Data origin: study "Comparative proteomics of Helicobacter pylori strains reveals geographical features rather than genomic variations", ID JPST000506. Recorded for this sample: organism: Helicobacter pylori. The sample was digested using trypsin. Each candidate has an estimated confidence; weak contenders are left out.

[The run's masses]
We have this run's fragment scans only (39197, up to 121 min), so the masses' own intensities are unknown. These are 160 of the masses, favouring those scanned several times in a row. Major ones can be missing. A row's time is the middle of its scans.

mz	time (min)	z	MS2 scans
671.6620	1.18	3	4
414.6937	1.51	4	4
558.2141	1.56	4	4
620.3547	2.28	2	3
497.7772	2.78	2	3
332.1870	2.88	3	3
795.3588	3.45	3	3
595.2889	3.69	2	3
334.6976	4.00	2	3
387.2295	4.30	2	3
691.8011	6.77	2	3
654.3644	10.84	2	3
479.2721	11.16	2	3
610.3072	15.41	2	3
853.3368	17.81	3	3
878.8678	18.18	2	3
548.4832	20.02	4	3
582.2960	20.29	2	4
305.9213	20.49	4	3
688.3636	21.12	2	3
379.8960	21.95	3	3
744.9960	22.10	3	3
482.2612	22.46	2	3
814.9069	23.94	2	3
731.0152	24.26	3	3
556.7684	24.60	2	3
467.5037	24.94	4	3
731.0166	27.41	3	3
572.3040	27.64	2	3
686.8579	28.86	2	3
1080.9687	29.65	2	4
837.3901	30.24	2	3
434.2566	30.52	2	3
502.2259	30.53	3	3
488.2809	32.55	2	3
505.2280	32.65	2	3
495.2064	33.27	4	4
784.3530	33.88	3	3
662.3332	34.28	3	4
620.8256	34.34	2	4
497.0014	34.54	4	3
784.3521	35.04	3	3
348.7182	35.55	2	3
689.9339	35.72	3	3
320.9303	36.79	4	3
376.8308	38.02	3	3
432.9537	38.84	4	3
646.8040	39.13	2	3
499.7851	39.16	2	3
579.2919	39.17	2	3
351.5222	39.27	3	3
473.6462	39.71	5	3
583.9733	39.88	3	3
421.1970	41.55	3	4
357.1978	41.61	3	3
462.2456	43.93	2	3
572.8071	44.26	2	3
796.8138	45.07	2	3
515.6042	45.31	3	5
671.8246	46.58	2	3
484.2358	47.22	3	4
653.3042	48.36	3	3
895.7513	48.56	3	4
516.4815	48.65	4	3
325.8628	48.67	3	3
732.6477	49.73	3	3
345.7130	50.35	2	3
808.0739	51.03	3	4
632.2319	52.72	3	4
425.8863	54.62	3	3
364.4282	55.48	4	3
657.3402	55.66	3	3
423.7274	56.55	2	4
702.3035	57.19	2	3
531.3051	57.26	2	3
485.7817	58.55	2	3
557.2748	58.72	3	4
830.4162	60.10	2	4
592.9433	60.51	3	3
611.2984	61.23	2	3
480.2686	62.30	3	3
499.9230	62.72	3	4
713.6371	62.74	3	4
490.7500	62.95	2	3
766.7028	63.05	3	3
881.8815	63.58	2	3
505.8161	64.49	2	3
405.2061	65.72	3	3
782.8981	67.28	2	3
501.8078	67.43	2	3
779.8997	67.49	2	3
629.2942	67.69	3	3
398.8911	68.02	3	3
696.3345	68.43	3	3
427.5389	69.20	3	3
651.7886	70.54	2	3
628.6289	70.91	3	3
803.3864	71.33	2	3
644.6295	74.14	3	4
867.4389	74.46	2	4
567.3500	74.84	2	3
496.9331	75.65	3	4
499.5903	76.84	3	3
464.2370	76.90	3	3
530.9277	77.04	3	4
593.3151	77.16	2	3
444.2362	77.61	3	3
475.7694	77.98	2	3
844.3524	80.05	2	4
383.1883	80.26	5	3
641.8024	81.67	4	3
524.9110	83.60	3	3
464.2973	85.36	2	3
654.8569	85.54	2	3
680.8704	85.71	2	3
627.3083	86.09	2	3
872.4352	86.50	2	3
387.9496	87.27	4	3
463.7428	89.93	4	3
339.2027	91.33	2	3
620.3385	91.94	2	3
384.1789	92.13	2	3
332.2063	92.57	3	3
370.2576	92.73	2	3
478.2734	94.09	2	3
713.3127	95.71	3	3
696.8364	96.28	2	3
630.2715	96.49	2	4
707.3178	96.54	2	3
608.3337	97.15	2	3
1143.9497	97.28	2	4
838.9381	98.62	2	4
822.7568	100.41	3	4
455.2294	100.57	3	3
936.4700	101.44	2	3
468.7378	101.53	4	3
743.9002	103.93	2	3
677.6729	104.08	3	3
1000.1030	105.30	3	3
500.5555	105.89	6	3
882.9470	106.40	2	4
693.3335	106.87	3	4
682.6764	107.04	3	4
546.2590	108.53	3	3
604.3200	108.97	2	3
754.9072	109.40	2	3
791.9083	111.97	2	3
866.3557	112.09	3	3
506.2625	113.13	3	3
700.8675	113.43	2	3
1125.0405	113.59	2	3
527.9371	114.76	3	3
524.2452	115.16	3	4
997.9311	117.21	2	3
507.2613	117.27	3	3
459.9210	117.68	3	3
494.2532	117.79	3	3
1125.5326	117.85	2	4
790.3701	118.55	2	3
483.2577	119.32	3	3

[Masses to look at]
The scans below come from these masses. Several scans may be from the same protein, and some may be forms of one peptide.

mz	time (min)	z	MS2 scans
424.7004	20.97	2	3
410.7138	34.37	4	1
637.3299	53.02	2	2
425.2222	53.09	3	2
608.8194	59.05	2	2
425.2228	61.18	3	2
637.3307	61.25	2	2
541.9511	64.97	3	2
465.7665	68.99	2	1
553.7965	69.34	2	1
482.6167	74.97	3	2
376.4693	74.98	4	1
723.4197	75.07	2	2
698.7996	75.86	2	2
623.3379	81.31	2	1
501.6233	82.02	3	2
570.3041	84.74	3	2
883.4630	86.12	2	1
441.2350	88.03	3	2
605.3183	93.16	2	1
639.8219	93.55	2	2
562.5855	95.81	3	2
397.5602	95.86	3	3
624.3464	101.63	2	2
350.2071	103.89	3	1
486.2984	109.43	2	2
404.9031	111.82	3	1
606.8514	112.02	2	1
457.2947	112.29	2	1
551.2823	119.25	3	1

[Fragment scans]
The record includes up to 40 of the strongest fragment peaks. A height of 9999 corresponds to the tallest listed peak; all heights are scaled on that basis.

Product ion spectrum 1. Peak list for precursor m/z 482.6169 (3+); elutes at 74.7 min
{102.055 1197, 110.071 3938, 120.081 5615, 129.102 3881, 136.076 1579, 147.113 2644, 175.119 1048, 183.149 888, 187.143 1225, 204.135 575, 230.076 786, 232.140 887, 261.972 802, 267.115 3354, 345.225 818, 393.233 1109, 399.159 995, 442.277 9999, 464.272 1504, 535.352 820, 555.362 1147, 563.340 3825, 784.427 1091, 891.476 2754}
Best match: VRHAVVNDLPLGR (firm)
Peak identities: y1 = 175.119 | y2 = 232.140 | y3 = 345.225 | y4 = 442.277 | y5 = 555.362 | y7 = 784.427 | b3 = 393.233 | b4 = 464.272 | b5 = 563.340 | b8 = 891.476 | b2-NH3^2+ = 120.081 | internal-ND = 230.076 | H immonium = 110.071

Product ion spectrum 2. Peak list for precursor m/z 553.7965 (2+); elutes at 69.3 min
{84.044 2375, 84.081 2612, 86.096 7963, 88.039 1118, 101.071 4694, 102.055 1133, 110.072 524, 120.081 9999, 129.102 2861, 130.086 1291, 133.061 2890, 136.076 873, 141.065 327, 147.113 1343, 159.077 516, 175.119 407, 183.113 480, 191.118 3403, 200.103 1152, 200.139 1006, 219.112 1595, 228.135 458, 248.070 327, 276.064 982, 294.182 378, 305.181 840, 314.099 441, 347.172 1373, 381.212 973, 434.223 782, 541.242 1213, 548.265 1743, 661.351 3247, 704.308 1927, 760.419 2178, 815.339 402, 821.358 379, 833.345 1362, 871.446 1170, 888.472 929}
Best match: FAQVLNEGTK (firm)
Peak identities: y1 = 147.113 | y3 = 305.181 | y4 = 434.223 | y5 = 548.265 | y6 = 661.351 | y7 = 760.419 | y8 = 888.472 | b2 = 219.112 | b3 = 347.172 | y1-H2O = 129.102 | y1-NH3 = 130.086 | y8-NH3 = 871.446 | a2 = 191.118 | internal-GT-H2O = 141.065 | internal-GT = 159.077 | internal-AQ = 200.103 | internal-QV-CO = 200.139 | internal-QV = 228.135 | E-H2O immonium = 84.044 | K-NH3 immonium = 84.081 | L/I immonium = 86.096 | Q immonium = 101.071 | E immonium = 102.055 | F immonium = 120.081

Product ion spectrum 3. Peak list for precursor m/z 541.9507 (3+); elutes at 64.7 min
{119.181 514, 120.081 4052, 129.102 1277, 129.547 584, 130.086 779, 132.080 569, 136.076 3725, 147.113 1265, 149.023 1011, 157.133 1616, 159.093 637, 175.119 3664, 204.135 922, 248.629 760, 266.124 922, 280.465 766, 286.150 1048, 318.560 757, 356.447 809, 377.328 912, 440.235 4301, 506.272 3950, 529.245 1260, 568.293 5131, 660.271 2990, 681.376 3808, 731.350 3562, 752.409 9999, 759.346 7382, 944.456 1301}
Best match: MDREQVIALQHQR (firm)
Peak identities: y1 = 175.119 | y3 = 440.235 | y4 = 568.293 | y5 = 681.376 | y6 = 752.409 | b5 = 660.271 | b6 = 759.346 | y2-NH3 = 286.150 | a6 = 731.350 | internal-QH = 266.124

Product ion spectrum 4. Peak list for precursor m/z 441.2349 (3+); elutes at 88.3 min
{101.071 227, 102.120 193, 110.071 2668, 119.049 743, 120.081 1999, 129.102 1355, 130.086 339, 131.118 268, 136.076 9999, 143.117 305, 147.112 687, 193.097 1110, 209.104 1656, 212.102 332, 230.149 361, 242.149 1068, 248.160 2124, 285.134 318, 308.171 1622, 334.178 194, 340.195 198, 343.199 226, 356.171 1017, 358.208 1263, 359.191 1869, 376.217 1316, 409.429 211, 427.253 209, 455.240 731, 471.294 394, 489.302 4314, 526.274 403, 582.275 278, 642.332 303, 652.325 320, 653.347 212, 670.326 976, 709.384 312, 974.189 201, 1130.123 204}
Best match: VAHFASGYLQTK (firm)
Peak identities: y1 = 147.112 | y2 = 248.160 | y3 = 376.217 | y4 = 489.302 | y6 = 709.384 | b3 = 308.171 | b4 = 455.240 | b5 = 526.274 | b7 = 670.326 | y1-H2O = 129.102 | y1-NH3 = 130.086 | y2-H2O = 230.149 | y3-H2O = 358.208 | y3-NH3 = 359.191 | y4-H2O = 471.294 | b7-H2O = 652.325 | a2 = 143.117 | a7 = 642.332 | internal-AH = 209.104 | internal-LQ = 242.149 | internal-HF = 285.134 | internal-GYL = 334.178 | internal-LQT = 343.199 | internal-AHF = 356.171 | Q immonium = 101.071 | H immonium = 110.071 | F immonium = 120.081 | Y immonium = 136.076

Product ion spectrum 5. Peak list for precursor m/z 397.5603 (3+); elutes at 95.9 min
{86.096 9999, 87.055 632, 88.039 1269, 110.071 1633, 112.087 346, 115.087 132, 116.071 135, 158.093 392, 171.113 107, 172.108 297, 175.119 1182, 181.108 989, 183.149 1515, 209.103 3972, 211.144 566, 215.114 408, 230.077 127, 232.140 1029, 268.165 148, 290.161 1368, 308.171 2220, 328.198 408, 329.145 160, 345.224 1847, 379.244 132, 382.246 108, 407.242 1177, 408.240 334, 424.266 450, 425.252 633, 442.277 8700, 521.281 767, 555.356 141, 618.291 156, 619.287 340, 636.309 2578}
Relative to scan 1, this peptide measures about 255.17 Da lighter. Recurring here: that scan's y1, y2, y3, y4 and y5. Shifted by that mass: that scan's b4 to 209.103 (b2 here), b5 to 308.171 (b3 here), b8 to 636.309 (b6 here).
Best match: HAVVNDLPLGR (firm)
Peak identities: y1 = 175.119 | y2 = 232.140 | y3 = 345.224 | y4 = 442.277 | y5 = 555.356 | b2 = 209.103 | b3 = 308.171 | b4 = 407.242 | b5 = 521.281 | b6 = 636.309 | y1-NH3 = 158.093 | y2-NH3 = 215.114 | y3-NH3 = 328.198 | y4-H2O = 424.266 | y4-NH3 = 425.252 | b3-H2O = 290.161 | b6-NH3 = 619.287 | a2 = 181.108 | a4 = 379.244 | internal-AV = 171.113 | internal-LP-CO = 183.149 | internal-LP = 211.144 | internal-ND = 230.077 | internal-PLG = 268.165 | internal-VND = 329.145 | L/I immonium = 86.096 | N immonium = 87.055 | D immonium = 88.039 | H immonium = 110.071 | R-NH3 immonium = 112.087

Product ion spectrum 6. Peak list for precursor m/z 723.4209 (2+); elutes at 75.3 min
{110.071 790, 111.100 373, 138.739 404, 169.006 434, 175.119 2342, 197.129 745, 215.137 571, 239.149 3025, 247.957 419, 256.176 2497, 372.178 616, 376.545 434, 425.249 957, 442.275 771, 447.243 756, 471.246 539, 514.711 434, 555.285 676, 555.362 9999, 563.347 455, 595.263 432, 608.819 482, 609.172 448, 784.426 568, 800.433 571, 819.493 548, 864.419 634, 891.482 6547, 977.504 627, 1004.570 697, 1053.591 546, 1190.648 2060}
The same neutral mass as scan 1, at another charge. The peaks in common include scan 1's b5, b8, y1, y4, y5 and y7.
Best match: VRHAVVNDLPLGR (firm)
Peak identities: y1 = 175.119 | y4 = 442.275 | y5 = 555.362 | y7 = 784.426 | y10 = 1053.591 | y11 = 1190.648 | b2 = 256.176 | b5 = 563.347 | b8 = 891.482 | b9 = 1004.570 | y4-NH3 = 425.249 | b2-NH3 = 239.149 | b4-NH3 = 447.243 | H immonium = 110.071

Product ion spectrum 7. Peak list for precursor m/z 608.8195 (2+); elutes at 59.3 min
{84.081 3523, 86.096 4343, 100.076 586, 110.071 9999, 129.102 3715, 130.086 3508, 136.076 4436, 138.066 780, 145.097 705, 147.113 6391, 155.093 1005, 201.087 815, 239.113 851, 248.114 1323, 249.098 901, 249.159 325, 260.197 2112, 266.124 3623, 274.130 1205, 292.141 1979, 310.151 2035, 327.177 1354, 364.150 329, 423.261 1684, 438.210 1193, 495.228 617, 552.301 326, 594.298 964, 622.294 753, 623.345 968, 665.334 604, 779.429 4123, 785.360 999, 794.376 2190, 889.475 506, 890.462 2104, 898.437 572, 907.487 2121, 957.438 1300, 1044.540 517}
Best match: ATHQGVAEYLK (firm)
Peak identities: y1 = 147.113 | y2 = 260.197 | y3 = 423.261 | y4 = 552.301 | y5 = 623.345 | y7 = 779.429 | y8 = 907.487 | y9 = 1044.540 | b3 = 310.151 | b4 = 438.210 | b5 = 495.228 | b6 = 594.298 | b7 = 665.334 | b8 = 794.376 | b9 = 957.438 | y1-H2O = 129.102 | y1-NH3 = 130.086 | y8-H2O = 889.475 | y8-NH3 = 890.462 | b3-H2O = 292.141 | b5-H2O^2+ = 239.113 | a2 = 145.097 | internal-AE = 201.087 | internal-HQ = 266.124 | internal-AEY = 364.150 | K-NH3 immonium = 84.081 | L/I immonium = 86.096 | H immonium = 110.071 | Y immonium = 136.076

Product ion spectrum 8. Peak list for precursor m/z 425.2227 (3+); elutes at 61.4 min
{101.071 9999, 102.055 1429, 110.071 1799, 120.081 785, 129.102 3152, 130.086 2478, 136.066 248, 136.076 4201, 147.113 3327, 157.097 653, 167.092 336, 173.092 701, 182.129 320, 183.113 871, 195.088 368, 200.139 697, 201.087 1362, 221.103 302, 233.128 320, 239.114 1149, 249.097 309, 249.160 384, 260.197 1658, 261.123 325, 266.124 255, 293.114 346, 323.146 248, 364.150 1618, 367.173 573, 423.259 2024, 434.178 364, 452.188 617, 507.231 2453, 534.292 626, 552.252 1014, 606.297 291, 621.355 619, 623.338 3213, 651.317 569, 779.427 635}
Against scan 7, this peptide measures about 57.02 Da heavier. Recurring here: that scan's y1, y2, y3, y5 and y7. Shifted by that mass: that scan's b3 to 367.173, b5 to 552.252, b6 to 651.317.
Best match: ATH(+57.02)QGVAEYLK (tentative); alternatively (+57.02)-ATHQGVAEYLK (speculative)
These differ only in where the modification sits.
Peak identities (first sequence): y1 = 147.113 | y2 = 260.197 | y3 = 423.259 | y5 = 623.338 | y7 = 779.427 | b2 = 173.092 | b3 = 367.173 | b5 = 552.252 | b6 = 651.317 | y1-H2O = 129.102 | y1-NH3 = 130.086 | y4-H2O = 534.292 | b4-H2O^2+ = 239.114 | internal-GV = 157.097 | internal-AE = 201.087 | internal-EY = 293.114 | internal-H(+57.02)Q = 323.146 | internal-AEY = 364.150 | Q immonium = 101.071 | E immonium = 102.055 | H immonium = 110.071 | Y immonium = 136.076

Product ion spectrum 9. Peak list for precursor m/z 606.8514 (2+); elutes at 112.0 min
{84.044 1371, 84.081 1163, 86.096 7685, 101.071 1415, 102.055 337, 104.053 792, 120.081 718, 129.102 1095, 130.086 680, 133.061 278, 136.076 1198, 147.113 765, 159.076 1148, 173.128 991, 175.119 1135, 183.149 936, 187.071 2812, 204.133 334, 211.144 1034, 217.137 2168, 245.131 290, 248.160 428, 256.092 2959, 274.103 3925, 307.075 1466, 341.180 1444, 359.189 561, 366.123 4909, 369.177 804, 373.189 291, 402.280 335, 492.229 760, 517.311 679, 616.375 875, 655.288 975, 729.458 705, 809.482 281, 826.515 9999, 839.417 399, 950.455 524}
Best match: GESIPLVDVKR (firm)
Peak identities: y1 = 175.119 | y3 = 402.280 | y4 = 517.311 | y5 = 616.375 | y6 = 729.458 | y7 = 826.515 | b2 = 187.071 | b3 = 274.103 | y7-NH3 = 809.482 | b3-H2O = 256.092 | b4-H2O = 369.177 | a2 = 159.076 | internal-IP-CO = 183.149 | internal-IP = 211.144 | E-H2O immonium = 84.044 | K-NH3 immonium = 84.081 | L/I immonium = 86.096 | E immonium = 102.055

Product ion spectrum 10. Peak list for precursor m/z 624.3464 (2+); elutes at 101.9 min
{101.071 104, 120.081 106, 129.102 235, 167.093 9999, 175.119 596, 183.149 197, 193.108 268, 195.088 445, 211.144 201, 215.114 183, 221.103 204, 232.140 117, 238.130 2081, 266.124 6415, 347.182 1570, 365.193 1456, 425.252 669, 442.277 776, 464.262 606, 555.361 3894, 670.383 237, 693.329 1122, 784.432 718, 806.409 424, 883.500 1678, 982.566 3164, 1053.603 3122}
Against scan 5, the neutral mass is about 57.02 Da heavier. Recurring here: scan 5's y1, y2, y4 and y5. Shifted by that mass: that scan's b2 to 266.124, b3 to 365.193, b4 to 464.262, b6 to 693.329.
Best match: (+57.02)-HAVVNDLPLGR (tentative); alternatively H(+57.02)AVVNDLPLGR (tentative)
These differ only in where the modification sits.
Peak identities (first sequence): y1 = 175.119 | y2 = 232.140 | y4 = 442.277 | y5 = 555.361 | y6 = 670.383 | y7 = 784.432 | y8 = 883.500 | y9 = 982.566 | y10 = 1053.603 | b1 = 195.088 | b2 = 266.124 | b3 = 365.193 | b4 = 464.262 | b6 = 693.329 | b7 = 806.409 | y2-NH3 = 215.114 | y4-NH3 = 425.252 | b3-H2O = 347.182 | a1 = 167.093 | a2 = 238.130 | internal-LP-CO = 183.149 | internal-LP = 211.144

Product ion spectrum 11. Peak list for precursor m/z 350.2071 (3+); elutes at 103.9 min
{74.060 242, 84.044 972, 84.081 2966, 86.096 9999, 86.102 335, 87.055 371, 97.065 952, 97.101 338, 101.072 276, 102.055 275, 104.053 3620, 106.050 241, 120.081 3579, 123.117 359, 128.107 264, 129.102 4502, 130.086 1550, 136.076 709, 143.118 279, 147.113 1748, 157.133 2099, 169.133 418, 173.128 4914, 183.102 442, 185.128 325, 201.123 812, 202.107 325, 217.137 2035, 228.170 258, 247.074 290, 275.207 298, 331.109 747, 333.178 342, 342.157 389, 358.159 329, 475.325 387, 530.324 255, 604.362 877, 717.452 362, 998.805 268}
Best match: SLMLESLKK (firm)
Peak identities: y1 = 147.113 | y1^2+ = 74.060 | y2 = 275.207 | y4 = 475.325 | y5 = 604.362 | y6 = 717.452 | b2 = 201.123 | y1-H2O = 129.102 | y1-NH3 = 130.086 | a2 = 173.128 | E-H2O immonium = 84.044 | K-NH3 immonium = 84.081 | L/I immonium = 86.096 | E immonium = 102.055 | M immonium = 104.053

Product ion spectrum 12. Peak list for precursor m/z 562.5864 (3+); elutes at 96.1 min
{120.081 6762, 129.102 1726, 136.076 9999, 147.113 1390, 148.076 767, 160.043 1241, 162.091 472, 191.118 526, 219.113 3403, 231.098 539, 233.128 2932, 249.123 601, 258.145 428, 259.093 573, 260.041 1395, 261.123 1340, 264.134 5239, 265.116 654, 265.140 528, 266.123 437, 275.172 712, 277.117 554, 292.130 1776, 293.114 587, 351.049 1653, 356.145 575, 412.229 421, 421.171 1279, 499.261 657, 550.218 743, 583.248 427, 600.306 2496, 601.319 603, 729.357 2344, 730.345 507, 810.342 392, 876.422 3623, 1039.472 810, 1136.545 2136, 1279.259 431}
Best match: (+57.02)-AYEEPYFETSHQK (fair)
Peak identities: y1 = 147.113 | y2 = 275.172 | y3 = 412.229 | y4 = 499.261 | y5 = 600.306 | y6 = 729.357 | y7 = 876.422 | y8 = 1039.472 | y9 = 1136.545 | b2 = 292.130 | b3 = 421.171 | b4 = 550.218 | b6 = 810.342 | y1-H2O = 129.102 | y2-NH3 = 258.145 | a2 = 264.134 | internal-ET = 231.098 | internal-PY-CO = 233.128 | internal-FE-CO = 249.123 | internal-EE = 259.093 | internal-PY = 261.123 | internal-HQ = 266.123 | internal-FE = 277.117 | internal-YE = 293.114 | internal-EEP = 356.145 | F immonium = 120.081 | Y immonium = 136.076

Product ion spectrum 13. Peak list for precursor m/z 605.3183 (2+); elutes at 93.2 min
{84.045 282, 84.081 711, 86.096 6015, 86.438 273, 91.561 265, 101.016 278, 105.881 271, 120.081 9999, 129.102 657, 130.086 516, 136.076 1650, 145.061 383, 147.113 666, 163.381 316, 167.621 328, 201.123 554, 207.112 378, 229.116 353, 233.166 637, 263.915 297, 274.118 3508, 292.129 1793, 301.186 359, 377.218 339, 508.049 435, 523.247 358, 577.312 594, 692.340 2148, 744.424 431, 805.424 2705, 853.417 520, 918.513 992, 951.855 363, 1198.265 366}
Best match: GSFLIDK(+57.02)NMK (tentative); alternatively GSFLIDKNM(+57.02)K (speculative)
These differ only in where the modification sits.
Peak identities (first sequence): y1 = 147.113 | y4 = 577.312 | y5 = 692.340 | y6 = 805.424 | y7 = 918.513 | b2 = 145.061 | b3 = 292.129 | y1-H2O = 129.102 | y1-NH3 = 130.086 | b3-H2O = 274.118 | internal-ID-CO = 201.123 | internal-ID = 229.116 | K-NH3 immonium = 84.081 | L/I immonium = 86.096 | F immonium = 120.081

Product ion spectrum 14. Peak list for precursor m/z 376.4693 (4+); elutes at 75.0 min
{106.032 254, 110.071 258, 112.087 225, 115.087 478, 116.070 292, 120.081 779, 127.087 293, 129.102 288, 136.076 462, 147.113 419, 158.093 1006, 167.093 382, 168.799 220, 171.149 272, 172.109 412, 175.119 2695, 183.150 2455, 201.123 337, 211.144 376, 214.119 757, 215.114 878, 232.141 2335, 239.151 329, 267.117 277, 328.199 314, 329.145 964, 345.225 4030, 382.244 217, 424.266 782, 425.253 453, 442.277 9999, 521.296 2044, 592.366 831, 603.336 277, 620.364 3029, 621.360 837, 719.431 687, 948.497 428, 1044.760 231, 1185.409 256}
Compared with scan 1, this peptide measures about 57.02 Da heavier. The peaks in common include that scan's y1, y2, y3 and y4. Shifted by that mass: scan 1's b4 to 521.296, b5 to 620.364, b8 to 948.497.
Best match: (+57.02)-VRHAVVNDLPLGR (tentative); alternatively VRH(+57.02)AVVNDLPLGR (speculative)
These differ only in where the modification sits.
Peak identities (first sequence): y1 = 175.119 | y2 = 232.141 | y3 = 345.225 | y4 = 442.277 | b4 = 521.296 | b5 = 620.364 | b6 = 719.431 | b8 = 948.497 | y1-NH3 = 158.093 | y2-NH3 = 215.114 | y3-NH3 = 328.199 | y4-H2O = 424.266 | y4-NH3 = 425.253 | b5-NH3 = 603.336 | a1 = 129.102 | a5 = 592.366 | internal-LP-CO = 183.150 | internal-LP = 211.144 | internal-VN = 214.119 | internal-VND = 329.145 | H immonium = 110.071 | R-NH3 immonium = 112.087

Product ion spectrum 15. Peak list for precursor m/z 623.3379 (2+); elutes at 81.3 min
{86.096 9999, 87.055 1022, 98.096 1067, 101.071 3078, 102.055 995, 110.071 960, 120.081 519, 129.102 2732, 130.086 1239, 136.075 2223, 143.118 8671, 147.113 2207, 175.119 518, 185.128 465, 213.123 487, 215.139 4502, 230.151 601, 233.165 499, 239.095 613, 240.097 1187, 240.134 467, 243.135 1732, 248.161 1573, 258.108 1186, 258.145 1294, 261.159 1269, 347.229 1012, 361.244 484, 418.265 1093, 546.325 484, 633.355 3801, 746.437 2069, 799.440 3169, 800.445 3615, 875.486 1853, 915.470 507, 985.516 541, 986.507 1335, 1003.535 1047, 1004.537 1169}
Best match: LEQEISQASLK (firm)
Peak identities: y1 = 147.113 | y3 = 347.229 | y4 = 418.265 | y5 = 546.325 | y6 = 633.355 | y7 = 746.437 | y8 = 875.486 | y9 = 1003.535 | b2 = 243.135 | y1-H2O = 129.102 | y1-NH3 = 130.086 | y9-NH3 = 986.507 | a2 = 215.139 | internal-EQ-H2O = 240.097 | internal-EQ = 258.108 | L/I immonium = 86.096 | Q immonium = 101.071 | E immonium = 102.055 | y9 iso1 = 1004.537

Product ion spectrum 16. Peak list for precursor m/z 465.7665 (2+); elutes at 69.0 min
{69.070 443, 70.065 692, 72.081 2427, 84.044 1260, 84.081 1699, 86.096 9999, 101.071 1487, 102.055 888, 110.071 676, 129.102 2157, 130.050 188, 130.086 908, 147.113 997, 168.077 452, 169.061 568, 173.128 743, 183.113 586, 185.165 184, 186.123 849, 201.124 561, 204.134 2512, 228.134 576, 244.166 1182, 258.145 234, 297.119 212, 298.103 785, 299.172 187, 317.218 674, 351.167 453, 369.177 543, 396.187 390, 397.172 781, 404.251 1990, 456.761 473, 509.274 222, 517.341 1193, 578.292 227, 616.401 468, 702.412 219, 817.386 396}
Best match: QGEVISIGK (firm)
Peak identities: y1 = 147.113 | y2 = 204.134 | y3 = 317.218 | y4 = 404.251 | y5 = 517.341 | y6 = 616.401 | y1-H2O = 129.102 | y1-NH3 = 130.086 | y2-H2O = 186.123 | b2-H2O = 168.077 | b2-NH3 = 169.061 | b3-H2O = 297.119 | b3-NH3 = 298.103 | b4-H2O = 396.187 | b4-NH3 = 397.172 | b5-H2O = 509.274 | a1 = 101.071 | precursor-H2O^2+ = 456.761 | internal-IS-CO = 173.128 | internal-IS-H2O = 183.113 | internal-IS = 201.124 | internal-SIG = 258.145 | V immonium = 72.081 | E-H2O immonium = 84.044 | K-NH3 immonium = 84.081 | L/I immonium = 86.096 | E immonium = 102.055

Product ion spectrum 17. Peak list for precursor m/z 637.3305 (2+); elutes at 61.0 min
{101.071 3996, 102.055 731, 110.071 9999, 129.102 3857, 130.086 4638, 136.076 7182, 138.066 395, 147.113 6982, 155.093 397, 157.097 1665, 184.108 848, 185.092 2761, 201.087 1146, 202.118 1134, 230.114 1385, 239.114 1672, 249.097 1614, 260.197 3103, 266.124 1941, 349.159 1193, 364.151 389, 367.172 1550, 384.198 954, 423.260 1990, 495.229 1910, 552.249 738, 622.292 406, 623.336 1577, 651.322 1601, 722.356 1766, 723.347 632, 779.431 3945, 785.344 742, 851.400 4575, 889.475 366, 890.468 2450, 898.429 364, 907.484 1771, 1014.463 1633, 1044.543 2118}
Against scan 7, the neutral mass is about 57.02 Da heavier. The peaks in common include scan 7's y1, y2, y3, y5, y7, y8 and y9. Shifted by that mass: that scan's b3 to 367.172, b4 to 495.229, b5 to 552.249, b6 to 651.322, b7 to 722.356.
Best match: (+57.02)-ATHQGVAEYLK (fair)
Peak identities: y1 = 147.113 | y2 = 260.197 | y3 = 423.260 | y5 = 623.336 | y7 = 779.431 | y8 = 907.484 | y9 = 1044.543 | b2 = 230.114 | b3 = 367.172 | b4 = 495.229 | b5 = 552.249 | b6 = 651.322 | b7 = 722.356 | b8 = 851.400 | b9 = 1014.463 | y1-H2O = 129.102 | y1-NH3 = 130.086 | y8-H2O = 889.475 | y8-NH3 = 890.468 | b3-H2O = 349.159 | a1 = 101.071 | a2 = 202.118 | internal-GV = 157.097 | internal-AE = 201.087 | internal-TH = 239.114 | internal-HQ = 266.124 | internal-AEY = 364.151 | E immonium = 102.055 | H immonium = 110.071 | Y immonium = 136.076

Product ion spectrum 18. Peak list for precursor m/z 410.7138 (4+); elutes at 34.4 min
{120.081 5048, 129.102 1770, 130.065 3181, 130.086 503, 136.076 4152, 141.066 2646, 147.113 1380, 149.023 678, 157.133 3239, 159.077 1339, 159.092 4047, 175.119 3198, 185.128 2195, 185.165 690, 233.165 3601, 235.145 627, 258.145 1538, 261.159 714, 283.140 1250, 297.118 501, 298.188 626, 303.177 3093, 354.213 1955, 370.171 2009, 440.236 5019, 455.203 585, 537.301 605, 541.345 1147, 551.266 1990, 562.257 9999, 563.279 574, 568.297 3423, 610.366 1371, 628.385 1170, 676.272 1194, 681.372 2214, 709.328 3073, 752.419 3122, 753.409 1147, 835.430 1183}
Compared with scan 3, this peptide measures about 16.00 Da heavier. Recurring here: that scan's y1, y3, y4, y5 and y6. Moved by the same mass: scan 3's b5 to 676.272.
Best match: M(+15.99)DREQVIALQHQR (firm)
Peak identities: y1 = 175.119 | y2 = 303.177 | y3 = 440.236 | y4 = 568.297 | y5 = 681.372 | y6 = 752.419 | b5 = 676.272 | y4-NH3 = 551.266

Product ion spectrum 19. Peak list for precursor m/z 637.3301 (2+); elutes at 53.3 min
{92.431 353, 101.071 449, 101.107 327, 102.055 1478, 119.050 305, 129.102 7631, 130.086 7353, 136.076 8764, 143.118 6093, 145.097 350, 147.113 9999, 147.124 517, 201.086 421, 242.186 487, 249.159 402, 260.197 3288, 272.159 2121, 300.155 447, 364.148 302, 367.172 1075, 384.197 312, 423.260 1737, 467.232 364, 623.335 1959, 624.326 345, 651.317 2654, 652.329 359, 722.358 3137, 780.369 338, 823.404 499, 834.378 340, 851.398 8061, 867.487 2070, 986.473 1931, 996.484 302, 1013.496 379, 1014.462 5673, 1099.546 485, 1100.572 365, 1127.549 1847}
Compared with scan 7, this peptide measures about 57.02 Da heavier. Shared peaks include that scan's y1, y2, y3 and y5. Shifted by that mass: scan 7's b3 to 367.172, b6 to 651.317, b7 to 722.358, b8 to 851.398, b9 to 1014.462.
Best match: ATH(+57.02)QGVAEYLK (tentative); alternatively (+57.02)-ATHQGVAEYLK (speculative)
These differ only in where the modification sits.
Peak identities (first sequence): y1 = 147.113 | y2 = 260.197 | y3 = 423.260 | y5 = 623.335 | b3 = 367.172 | b6 = 651.317 | b7 = 722.358 | b8 = 851.398 | b9 = 1014.462 | b10 = 1127.549 | y1-H2O = 129.102 | y1-NH3 = 130.086 | y2-H2O = 242.186 | b8-NH3 = 834.378 | a2 = 145.097 | a8 = 823.404 | a9 = 986.473 | a10 = 1099.546 | internal-AE = 201.086 | internal-VAE = 300.155 | internal-AEY = 364.148 | Q immonium = 101.071 | K immonium = 101.107 | E immonium = 102.055 | Y immonium = 136.076

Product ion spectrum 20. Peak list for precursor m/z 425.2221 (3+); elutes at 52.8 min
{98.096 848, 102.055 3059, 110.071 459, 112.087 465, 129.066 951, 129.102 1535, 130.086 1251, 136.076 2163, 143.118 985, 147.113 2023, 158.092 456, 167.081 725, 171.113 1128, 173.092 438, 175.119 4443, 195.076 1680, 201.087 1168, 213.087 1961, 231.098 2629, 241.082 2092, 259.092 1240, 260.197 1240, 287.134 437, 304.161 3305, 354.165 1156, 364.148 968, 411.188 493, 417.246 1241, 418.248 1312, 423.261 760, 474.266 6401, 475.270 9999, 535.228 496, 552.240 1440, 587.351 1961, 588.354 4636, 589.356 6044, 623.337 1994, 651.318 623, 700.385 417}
Best match: ATH(+57.02)QGVAEYLK (tentative); alternatively (+57.02)-ATHQGVAEYLK (speculative)
These differ only in where the modification sits.
Peak identities (first sequence): y1 = 147.113 | y2 = 260.197 | y3 = 423.261 | y5 = 623.337 | b2 = 173.092 | b6 = 651.318 | y1-H2O = 129.102 | y1-NH3 = 130.086 | b5-NH3 = 535.228 | E immonium = 102.055 | H immonium = 110.071 | Y immonium = 136.076

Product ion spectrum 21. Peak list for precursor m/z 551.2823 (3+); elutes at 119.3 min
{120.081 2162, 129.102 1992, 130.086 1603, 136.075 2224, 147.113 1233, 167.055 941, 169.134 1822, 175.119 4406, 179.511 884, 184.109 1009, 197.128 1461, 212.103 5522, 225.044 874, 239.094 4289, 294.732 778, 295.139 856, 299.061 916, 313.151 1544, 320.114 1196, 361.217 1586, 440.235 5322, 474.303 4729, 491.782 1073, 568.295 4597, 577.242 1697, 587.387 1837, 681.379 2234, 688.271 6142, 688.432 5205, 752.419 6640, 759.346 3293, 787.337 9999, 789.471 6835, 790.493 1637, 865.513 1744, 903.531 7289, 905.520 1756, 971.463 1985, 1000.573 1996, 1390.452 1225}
Best match: (+42.01)-MDREQVVALQHQR (good)
Peak identities: y1 = 175.119 | y3 = 440.235 | y4 = 568.295 | y5 = 681.379 | y6 = 752.419 | b8 = 971.463
Another precursor seems to contribute: VPNTTLISVR, charge 2, m/z 550.33; its peaks: b2 = 197.128 | y3 = 361.217 | y4 = 474.303 | y5 = 587.387 | y6 = 688.432 | y8 = 903.531 | y9 = 1000.573

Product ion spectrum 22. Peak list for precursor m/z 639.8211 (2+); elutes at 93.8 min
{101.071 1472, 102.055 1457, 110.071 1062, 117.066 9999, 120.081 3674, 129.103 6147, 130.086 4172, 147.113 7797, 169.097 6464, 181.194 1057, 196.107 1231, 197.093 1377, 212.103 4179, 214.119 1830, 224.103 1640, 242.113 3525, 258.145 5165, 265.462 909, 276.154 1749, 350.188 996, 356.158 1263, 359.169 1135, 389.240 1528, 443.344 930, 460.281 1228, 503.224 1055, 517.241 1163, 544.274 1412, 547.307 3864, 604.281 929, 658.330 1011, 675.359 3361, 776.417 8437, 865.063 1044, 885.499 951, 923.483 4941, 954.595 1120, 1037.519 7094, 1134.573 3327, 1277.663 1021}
Best match: (+57.02)-SPNFTQSALEK (good)
Peak identities: y1 = 147.113 | y2 = 276.154 | y3 = 389.240 | y4 = 460.281 | y5 = 547.307 | y6 = 675.359 | y7 = 776.417 | y8 = 923.483 | y9 = 1037.519 | y10 = 1134.573 | b2 = 242.113 | b3 = 356.158 | b4 = 503.224 | b5 = 604.281 | y1-H2O = 129.103 | y1-NH3 = 130.086 | y2-H2O = 258.145 | y6-NH3 = 658.330 | b2-H2O = 224.103 | a1 = 117.066 | a2 = 214.119 | internal-PN = 212.103 | internal-PNF = 359.169 | Q immonium = 101.071 | E immonium = 102.055 | F immonium = 120.081

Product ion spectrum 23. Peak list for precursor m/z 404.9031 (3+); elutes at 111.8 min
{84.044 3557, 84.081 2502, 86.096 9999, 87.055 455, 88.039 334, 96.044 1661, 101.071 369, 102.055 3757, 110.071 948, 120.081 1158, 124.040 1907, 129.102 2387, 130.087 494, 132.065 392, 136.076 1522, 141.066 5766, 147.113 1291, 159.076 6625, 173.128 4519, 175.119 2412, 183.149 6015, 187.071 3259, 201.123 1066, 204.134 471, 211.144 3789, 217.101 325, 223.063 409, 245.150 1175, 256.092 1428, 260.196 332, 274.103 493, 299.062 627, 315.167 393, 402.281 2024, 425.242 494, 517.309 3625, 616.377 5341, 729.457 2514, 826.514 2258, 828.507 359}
The same neutral mass as scan 9, in a different charge state and at about the same time. Shared peaks include scan 9's b2, b3, y1, y3, y4, y5, y6 and y7.
Best match: GESIPLVDVKR (firm)
Peak identities: y1 = 175.119 | y3 = 402.281 | y4 = 517.309 | y5 = 616.377 | y6 = 729.457 | y7 = 826.514 | b2 = 187.071 | b3 = 274.103 | b3-H2O = 256.092 | a2 = 159.076 | internal-SI-CO = 173.128 | internal-IP-CO = 183.149 | internal-SI = 201.123 | internal-IP = 211.144 | internal-PLVD = 425.242 | E-H2O immonium = 84.044 | K-NH3 immonium = 84.081 | L/I immonium = 86.096 | D immonium = 88.039 | E immonium = 102.055

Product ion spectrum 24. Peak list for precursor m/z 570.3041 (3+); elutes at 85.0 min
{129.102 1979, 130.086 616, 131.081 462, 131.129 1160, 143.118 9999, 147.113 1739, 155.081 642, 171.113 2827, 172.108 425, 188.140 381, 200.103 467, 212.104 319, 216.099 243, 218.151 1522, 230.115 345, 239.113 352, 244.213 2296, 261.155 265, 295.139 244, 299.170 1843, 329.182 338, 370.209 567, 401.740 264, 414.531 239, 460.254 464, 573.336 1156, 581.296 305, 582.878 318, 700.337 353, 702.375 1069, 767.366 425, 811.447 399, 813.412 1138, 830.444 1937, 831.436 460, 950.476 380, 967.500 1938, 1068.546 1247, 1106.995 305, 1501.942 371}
Best match: GLQASALTHQEINQAK (firm)
Peak identities: y1 = 147.113 | y2 = 218.151 | y4 = 460.254 | y5 = 573.336 | y6 = 702.375 | y7 = 830.444 | y8 = 967.500 | y9 = 1068.546 | b2 = 171.113 | b3 = 299.170 | b4 = 370.209 | y1-H2O = 129.102 | y1-NH3 = 130.086 | y3-NH3 = 329.182 | y7-NH3 = 813.412 | y8-NH3 = 950.476 | a2 = 143.118 | internal-QA-CO = 172.108 | internal-QA = 200.103 | internal-ASA-H2O = 212.104 | internal-ASA = 230.115 | internal-TH = 239.113

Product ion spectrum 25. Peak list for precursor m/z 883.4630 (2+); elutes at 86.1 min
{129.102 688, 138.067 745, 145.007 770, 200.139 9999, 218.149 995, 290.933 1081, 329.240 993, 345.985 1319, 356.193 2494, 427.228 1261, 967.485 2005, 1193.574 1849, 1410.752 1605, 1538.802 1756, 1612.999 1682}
Best match: (+57.02)-GLQASALTHQEINQAK (tentative)
Peak identities: y2 = 218.149 | y8 = 967.485 | y13 = 1410.752 | y14 = 1538.802 | b3 = 356.193 | b4 = 427.228 | b11 = 1193.574 | y1-H2O = 129.102 | a2 = 200.139

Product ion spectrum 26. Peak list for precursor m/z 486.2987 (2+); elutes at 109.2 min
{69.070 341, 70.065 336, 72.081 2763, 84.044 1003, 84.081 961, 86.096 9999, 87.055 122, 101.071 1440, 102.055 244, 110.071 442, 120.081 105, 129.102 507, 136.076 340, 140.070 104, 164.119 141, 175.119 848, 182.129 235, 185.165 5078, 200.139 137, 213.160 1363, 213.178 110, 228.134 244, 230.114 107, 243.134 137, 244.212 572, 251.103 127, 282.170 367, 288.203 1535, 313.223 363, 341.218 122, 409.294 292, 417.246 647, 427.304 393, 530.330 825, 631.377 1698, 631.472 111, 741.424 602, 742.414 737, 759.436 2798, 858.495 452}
Best match: IVQTLELR (firm)
Peak identities: y1 = 175.119 | y2 = 288.203 | y3 = 417.246 | y4 = 530.330 | y5 = 631.377 | y6 = 759.436 | b2 = 213.160 | b3 = 341.218 | y6-H2O = 741.424 | y6-NH3 = 742.414 | a2 = 185.165 | a3 = 313.223 | internal-VQ-CO = 200.139 | internal-VQ = 228.134 | internal-QT = 230.114 | internal-LE = 243.134 | V immonium = 72.081 | E-H2O immonium = 84.044 | L/I immonium = 86.096 | Q immonium = 101.071 | E immonium = 102.055

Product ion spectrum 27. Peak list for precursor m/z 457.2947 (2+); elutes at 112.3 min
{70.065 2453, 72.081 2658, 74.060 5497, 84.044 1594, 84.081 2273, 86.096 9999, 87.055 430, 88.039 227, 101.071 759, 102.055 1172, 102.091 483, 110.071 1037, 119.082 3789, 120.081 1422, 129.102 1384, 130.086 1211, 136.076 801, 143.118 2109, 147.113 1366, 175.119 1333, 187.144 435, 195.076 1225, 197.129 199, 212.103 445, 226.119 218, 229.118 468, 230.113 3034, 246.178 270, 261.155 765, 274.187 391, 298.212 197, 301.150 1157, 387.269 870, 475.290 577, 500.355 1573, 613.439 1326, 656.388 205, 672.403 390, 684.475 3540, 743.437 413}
Best match: TQALIIVR (firm)
Peak identities: y1 = 175.119 | y2 = 274.187 | y3 = 387.269 | y4 = 500.355 | y5 = 613.439 | y6 = 684.475 | b2 = 230.113 | b3 = 301.150 | b2-H2O = 212.103 | a1 = 74.060 | internal-ALI = 298.212 | V immonium = 72.081 | Q-NH3 immonium = 84.044 | L/I immonium = 86.096 | Q immonium = 101.071

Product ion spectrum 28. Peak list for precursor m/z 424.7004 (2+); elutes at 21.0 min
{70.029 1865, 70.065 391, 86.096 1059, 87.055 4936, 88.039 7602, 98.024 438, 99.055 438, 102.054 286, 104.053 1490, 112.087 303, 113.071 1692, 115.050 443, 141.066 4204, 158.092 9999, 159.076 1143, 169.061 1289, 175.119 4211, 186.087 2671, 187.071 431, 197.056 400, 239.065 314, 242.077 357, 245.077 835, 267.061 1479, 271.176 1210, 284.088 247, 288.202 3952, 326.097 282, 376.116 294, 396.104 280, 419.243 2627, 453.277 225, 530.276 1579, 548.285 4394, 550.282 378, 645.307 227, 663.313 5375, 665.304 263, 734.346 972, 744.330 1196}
Best match: NADEMLR (firm)
Peak identities: y1 = 175.119 | y2 = 288.202 | y3 = 419.243 | y4 = 548.285 | y5 = 663.313 | y6 = 734.346 | b2 = 186.087 | y2-NH3 = 271.176 | y4-H2O = 530.276 | y5-H2O = 645.307 | b2-NH3 = 169.061 | b3-NH3 = 284.088 | a1 = 87.055 | a2 = 158.092 | internal-AD-CO = 159.076 | internal-AD = 187.071 | internal-DE = 245.077 | internal-DEM = 376.116 | L/I immonium = 86.096 | D immonium = 88.039 | E immonium = 102.054 | M immonium = 104.053 | R-NH3 immonium = 112.087

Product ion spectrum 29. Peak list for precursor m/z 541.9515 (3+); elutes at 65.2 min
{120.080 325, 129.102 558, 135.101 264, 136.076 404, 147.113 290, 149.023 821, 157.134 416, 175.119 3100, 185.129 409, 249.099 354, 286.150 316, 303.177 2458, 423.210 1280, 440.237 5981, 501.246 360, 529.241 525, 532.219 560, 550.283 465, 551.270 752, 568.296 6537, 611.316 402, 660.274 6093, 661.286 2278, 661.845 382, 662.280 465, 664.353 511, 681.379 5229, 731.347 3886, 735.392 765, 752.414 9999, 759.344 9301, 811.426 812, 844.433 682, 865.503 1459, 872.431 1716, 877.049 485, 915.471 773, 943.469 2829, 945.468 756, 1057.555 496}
Same precursor as scan 3. Shared peaks include that scan's b5, b6, y1, y3, y4, y5 and y6.
Best match: MDREQVIALQHQR (firm)
Peak identities: y1 = 175.119 | y2 = 303.177 | y3 = 440.237 | y4 = 568.296 | y5 = 681.379 | y6 = 752.414 | y7 = 865.503 | b4 = 532.219 | b5 = 660.274 | b6 = 759.344 | b7 = 872.431 | b8 = 943.469 | y2-NH3 = 286.150 | y3-NH3 = 423.210 | y4-H2O = 550.283 | y4-NH3 = 551.270 | y5-NH3 = 664.353 | y6-NH3 = 735.392 | a6 = 731.347 | a7 = 844.433 | a8 = 915.471 | internal-IA-CO = 157.134 | internal-IA = 185.129 | internal-DREQ = 529.241

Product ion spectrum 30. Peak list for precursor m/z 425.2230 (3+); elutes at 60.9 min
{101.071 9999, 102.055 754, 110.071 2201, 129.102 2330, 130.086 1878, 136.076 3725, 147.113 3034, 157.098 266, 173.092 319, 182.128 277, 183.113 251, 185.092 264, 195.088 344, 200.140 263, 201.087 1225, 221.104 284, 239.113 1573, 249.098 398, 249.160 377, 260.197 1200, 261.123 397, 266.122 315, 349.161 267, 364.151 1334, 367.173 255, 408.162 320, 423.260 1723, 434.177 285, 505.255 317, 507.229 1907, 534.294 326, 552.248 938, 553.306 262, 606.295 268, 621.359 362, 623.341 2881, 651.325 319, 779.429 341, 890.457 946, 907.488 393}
Against scan 7, the neutral mass is about 57.02 Da heavier. The peaks in common include that scan's y1, y2, y3, y5, y7 and y8. Moved by the same mass: scan 7's b3 to 367.173, b5 to 552.248, b6 to 651.325.
Best match: ATH(+57.02)QGVAEYLK (tentative); alternatively (+57.02)-ATHQGVAEYLK (speculative)
These differ only in where the modification sits.
Peak identities (first sequence): y1 = 147.113 | y2 = 260.197 | y3 = 423.260 | y5 = 623.341 | y7 = 779.429 | y8 = 907.488 | b2 = 173.092 | b3 = 367.173 | b5 = 552.248 | b6 = 651.325 | y1-H2O = 129.102 | y1-NH3 = 130.086 | y4-H2O = 534.294 | y8-NH3 = 890.457 | b3-H2O = 349.161 | b4-H2O^2+ = 239.113 | internal-GV = 157.098 | internal-AE = 201.087 | internal-AEY = 364.151 | Q immonium = 101.071 | E immonium = 102.055 | H immonium = 110.071 | Y immonium = 136.076

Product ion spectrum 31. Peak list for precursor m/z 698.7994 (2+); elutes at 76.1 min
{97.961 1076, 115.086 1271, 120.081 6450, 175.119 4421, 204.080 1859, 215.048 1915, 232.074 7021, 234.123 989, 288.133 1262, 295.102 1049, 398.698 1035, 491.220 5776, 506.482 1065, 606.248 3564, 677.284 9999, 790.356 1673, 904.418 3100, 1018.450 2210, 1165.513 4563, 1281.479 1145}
Best match: AC(+57.02)FNNLADSNDR (firm)
Peak identities: y1 = 175.119 | y4 = 491.220 | y5 = 606.248 | y6 = 677.284 | y7 = 790.356 | y8 = 904.418 | y9 = 1018.450 | y10 = 1165.513 | b2 = 232.074 | a2 = 204.080 | F immonium = 120.081

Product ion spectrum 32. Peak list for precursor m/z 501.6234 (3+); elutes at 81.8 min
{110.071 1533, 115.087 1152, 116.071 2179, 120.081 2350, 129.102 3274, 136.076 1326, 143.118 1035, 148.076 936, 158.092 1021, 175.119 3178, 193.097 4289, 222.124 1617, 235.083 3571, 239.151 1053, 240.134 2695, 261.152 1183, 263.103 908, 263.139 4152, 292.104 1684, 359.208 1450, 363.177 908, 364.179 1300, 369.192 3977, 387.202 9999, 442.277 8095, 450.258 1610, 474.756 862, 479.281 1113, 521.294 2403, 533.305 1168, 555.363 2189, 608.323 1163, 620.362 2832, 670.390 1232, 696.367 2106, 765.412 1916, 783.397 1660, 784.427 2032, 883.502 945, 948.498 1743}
Compared with scan 1, this peptide measures about 57.02 Da heavier. The peaks in common include that scan's y1, y4, y5 and y7. Moved by the same mass: that scan's b3 to 450.258, b4 to 521.294, b5 to 620.362, b8 to 948.498.
Best match: VRH(+57.02)AVVNDLPLGR (fair)
Peak identities: y1 = 175.119 | y4 = 442.277 | y5 = 555.363 | y6 = 670.390 | y7 = 784.427 | y8 = 883.502 | b3 = 450.258 | b4 = 521.294 | b4^2+ = 261.152 | b5 = 620.362 | b8 = 948.498 | b8^2+ = 474.756 | y1-NH3 = 158.092 | b2-NH3 = 239.151 | b2-NH3^2+ = 120.081 | H immonium = 110.071

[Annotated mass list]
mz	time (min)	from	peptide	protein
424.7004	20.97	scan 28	NADEMLR	26 kDa antigen (Q93SI8)
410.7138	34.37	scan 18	M(+15.99)DREQVIALQHQR	NAD(P)H-dependent oxidoreductase (A0A7K1P1Z7)
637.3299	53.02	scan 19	ATH(+57.02)QGVAEYLK (uncertain)	26 kDa antigen (Q93SI8), if the peptide is right
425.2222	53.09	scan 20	ATH(+57.02)QGVAEYLK (only a guess)	26 kDa antigen (Q93SI8), if the peptide is right
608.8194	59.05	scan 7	ATHQGVAEYLK	26 kDa antigen (Q93SI8)
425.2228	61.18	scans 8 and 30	ATH(+57.02)QGVAEYLK (site uncertain)	26 kDa antigen (Q93SI8)
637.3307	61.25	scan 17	(+57.02)-ATHQGVAEYLK (uncertain)	26 kDa antigen (Q93SI8), if the peptide is right
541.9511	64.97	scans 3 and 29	MDREQVIALQHQR	NAD(P)H-dependent oxidoreductase (A0A7K1P1Z7)
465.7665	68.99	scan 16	QGEVISIGK	deoB
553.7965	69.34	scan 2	FAQVLNEGTK	Insulinase family protein (A0AAE7TSN3)
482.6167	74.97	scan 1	VRHAVVNDLPLGR	26 kDa antigen (Q93SI8)
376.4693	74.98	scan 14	(+57.02)-VRHAVVNDLPLGR (uncertain)	26 kDa antigen (Q93SI8), if the peptide is right
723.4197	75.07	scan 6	VRHAVVNDLPLGR	26 kDa antigen (Q93SI8)
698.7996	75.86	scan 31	AC(+57.02)FNNLADSNDR	deoB
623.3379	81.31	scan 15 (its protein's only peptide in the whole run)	LEQEISQASLK	Uncharacterized protein (A0ABD4B8Y1) (rests on one peptide)
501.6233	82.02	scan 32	VRH(+57.02)AVVNDLPLGR (uncertain)	26 kDa antigen (Q93SI8), if the peptide is right
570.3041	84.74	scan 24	GLQASALTHQEINQAK	Insulinase family protein (A0AAE7TSN3)
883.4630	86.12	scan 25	(+57.02)-GLQASALTHQEINQAK (only a guess)	Insulinase family protein (A0AAE7TSN3), if the peptide is right
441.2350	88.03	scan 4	VAHFASGYLQTK	Insulinase family protein (A0AAE7TSN3)
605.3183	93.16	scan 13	GSFLIDK(+57.02)NMK (only a guess)	26 kDa antigen (Q93SI8), if the peptide is right
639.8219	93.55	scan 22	(+57.02)-SPNFTQSALEK	Insulinase family protein (A0AAE7TSN3)
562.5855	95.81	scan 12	(+57.02)-AYEEPYFETSHQK (uncertain)	Insulinase family protein (A0AAE7TSN3), if the peptide is right
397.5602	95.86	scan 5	HAVVNDLPLGR	26 kDa antigen (Q93SI8)
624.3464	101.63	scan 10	(+57.02)-HAVVNDLPLGR (site uncertain)	26 kDa antigen (Q93SI8)
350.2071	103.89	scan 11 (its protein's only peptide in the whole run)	SLMLESLKK	HP_1491 (or a close relative) (rests on one peptide)
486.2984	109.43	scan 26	IVQTLELR	Chemotaxis protein CheV (A0A3S9KDF8)
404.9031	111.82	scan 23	GESIPLVDVKR	Chemotaxis protein CheV (A0A3S9KDF8)
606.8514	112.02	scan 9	GESIPLVDVKR	Chemotaxis protein CheV (A0A3S9KDF8)
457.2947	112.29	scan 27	TQALIIVR	Flagella basal body P-ring formation protein FlgA (A0A496J5P8)
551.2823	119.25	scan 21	(+42.01)-MDREQVVALQHQR	a variant or close relative of NAD(P)H-dependent oxidoreductase (A0A7K1P1Z7)

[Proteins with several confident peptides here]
- Scans 1, 5, 6, 7, 8, 10, 28 and 30: 4 peptides of 26 kDa antigen (F7218_02555, Q93SI8). These scans cover residues 135-154 and 182-192 of its 198 residues. Scans 13, 14, 17, 19, 20 and 32 may belong here too.
- Scans 2, 4, 22 and 24: 4 peptides of Insulinase family protein (HG562_03620, A0AAE7TSN3). These scans cover residues 15-30, 68-77, 128-138 and 315-326 of its 432 residues. Scans 12 and 25 may belong here too.
- Scans 3, 18, 21 and 29: 2 peptides of NAD(P)H-dependent oxidoreductase (F7218_07790, A0A7K1P1Z7) or of its close relatives.
- Scans 9, 23 and 26: 2 peptides of Chemotaxis protein CheV (F7218_05650, A0A3S9KDF8). These scans cover residues 69-79 and 210-217 of its 313 residues.
- Scans 16 and 31: 2 peptides of Phosphopentomutase (deoB, A0A377RYI6). These scans cover residues 38-49 and 251-259 of its 413 residues.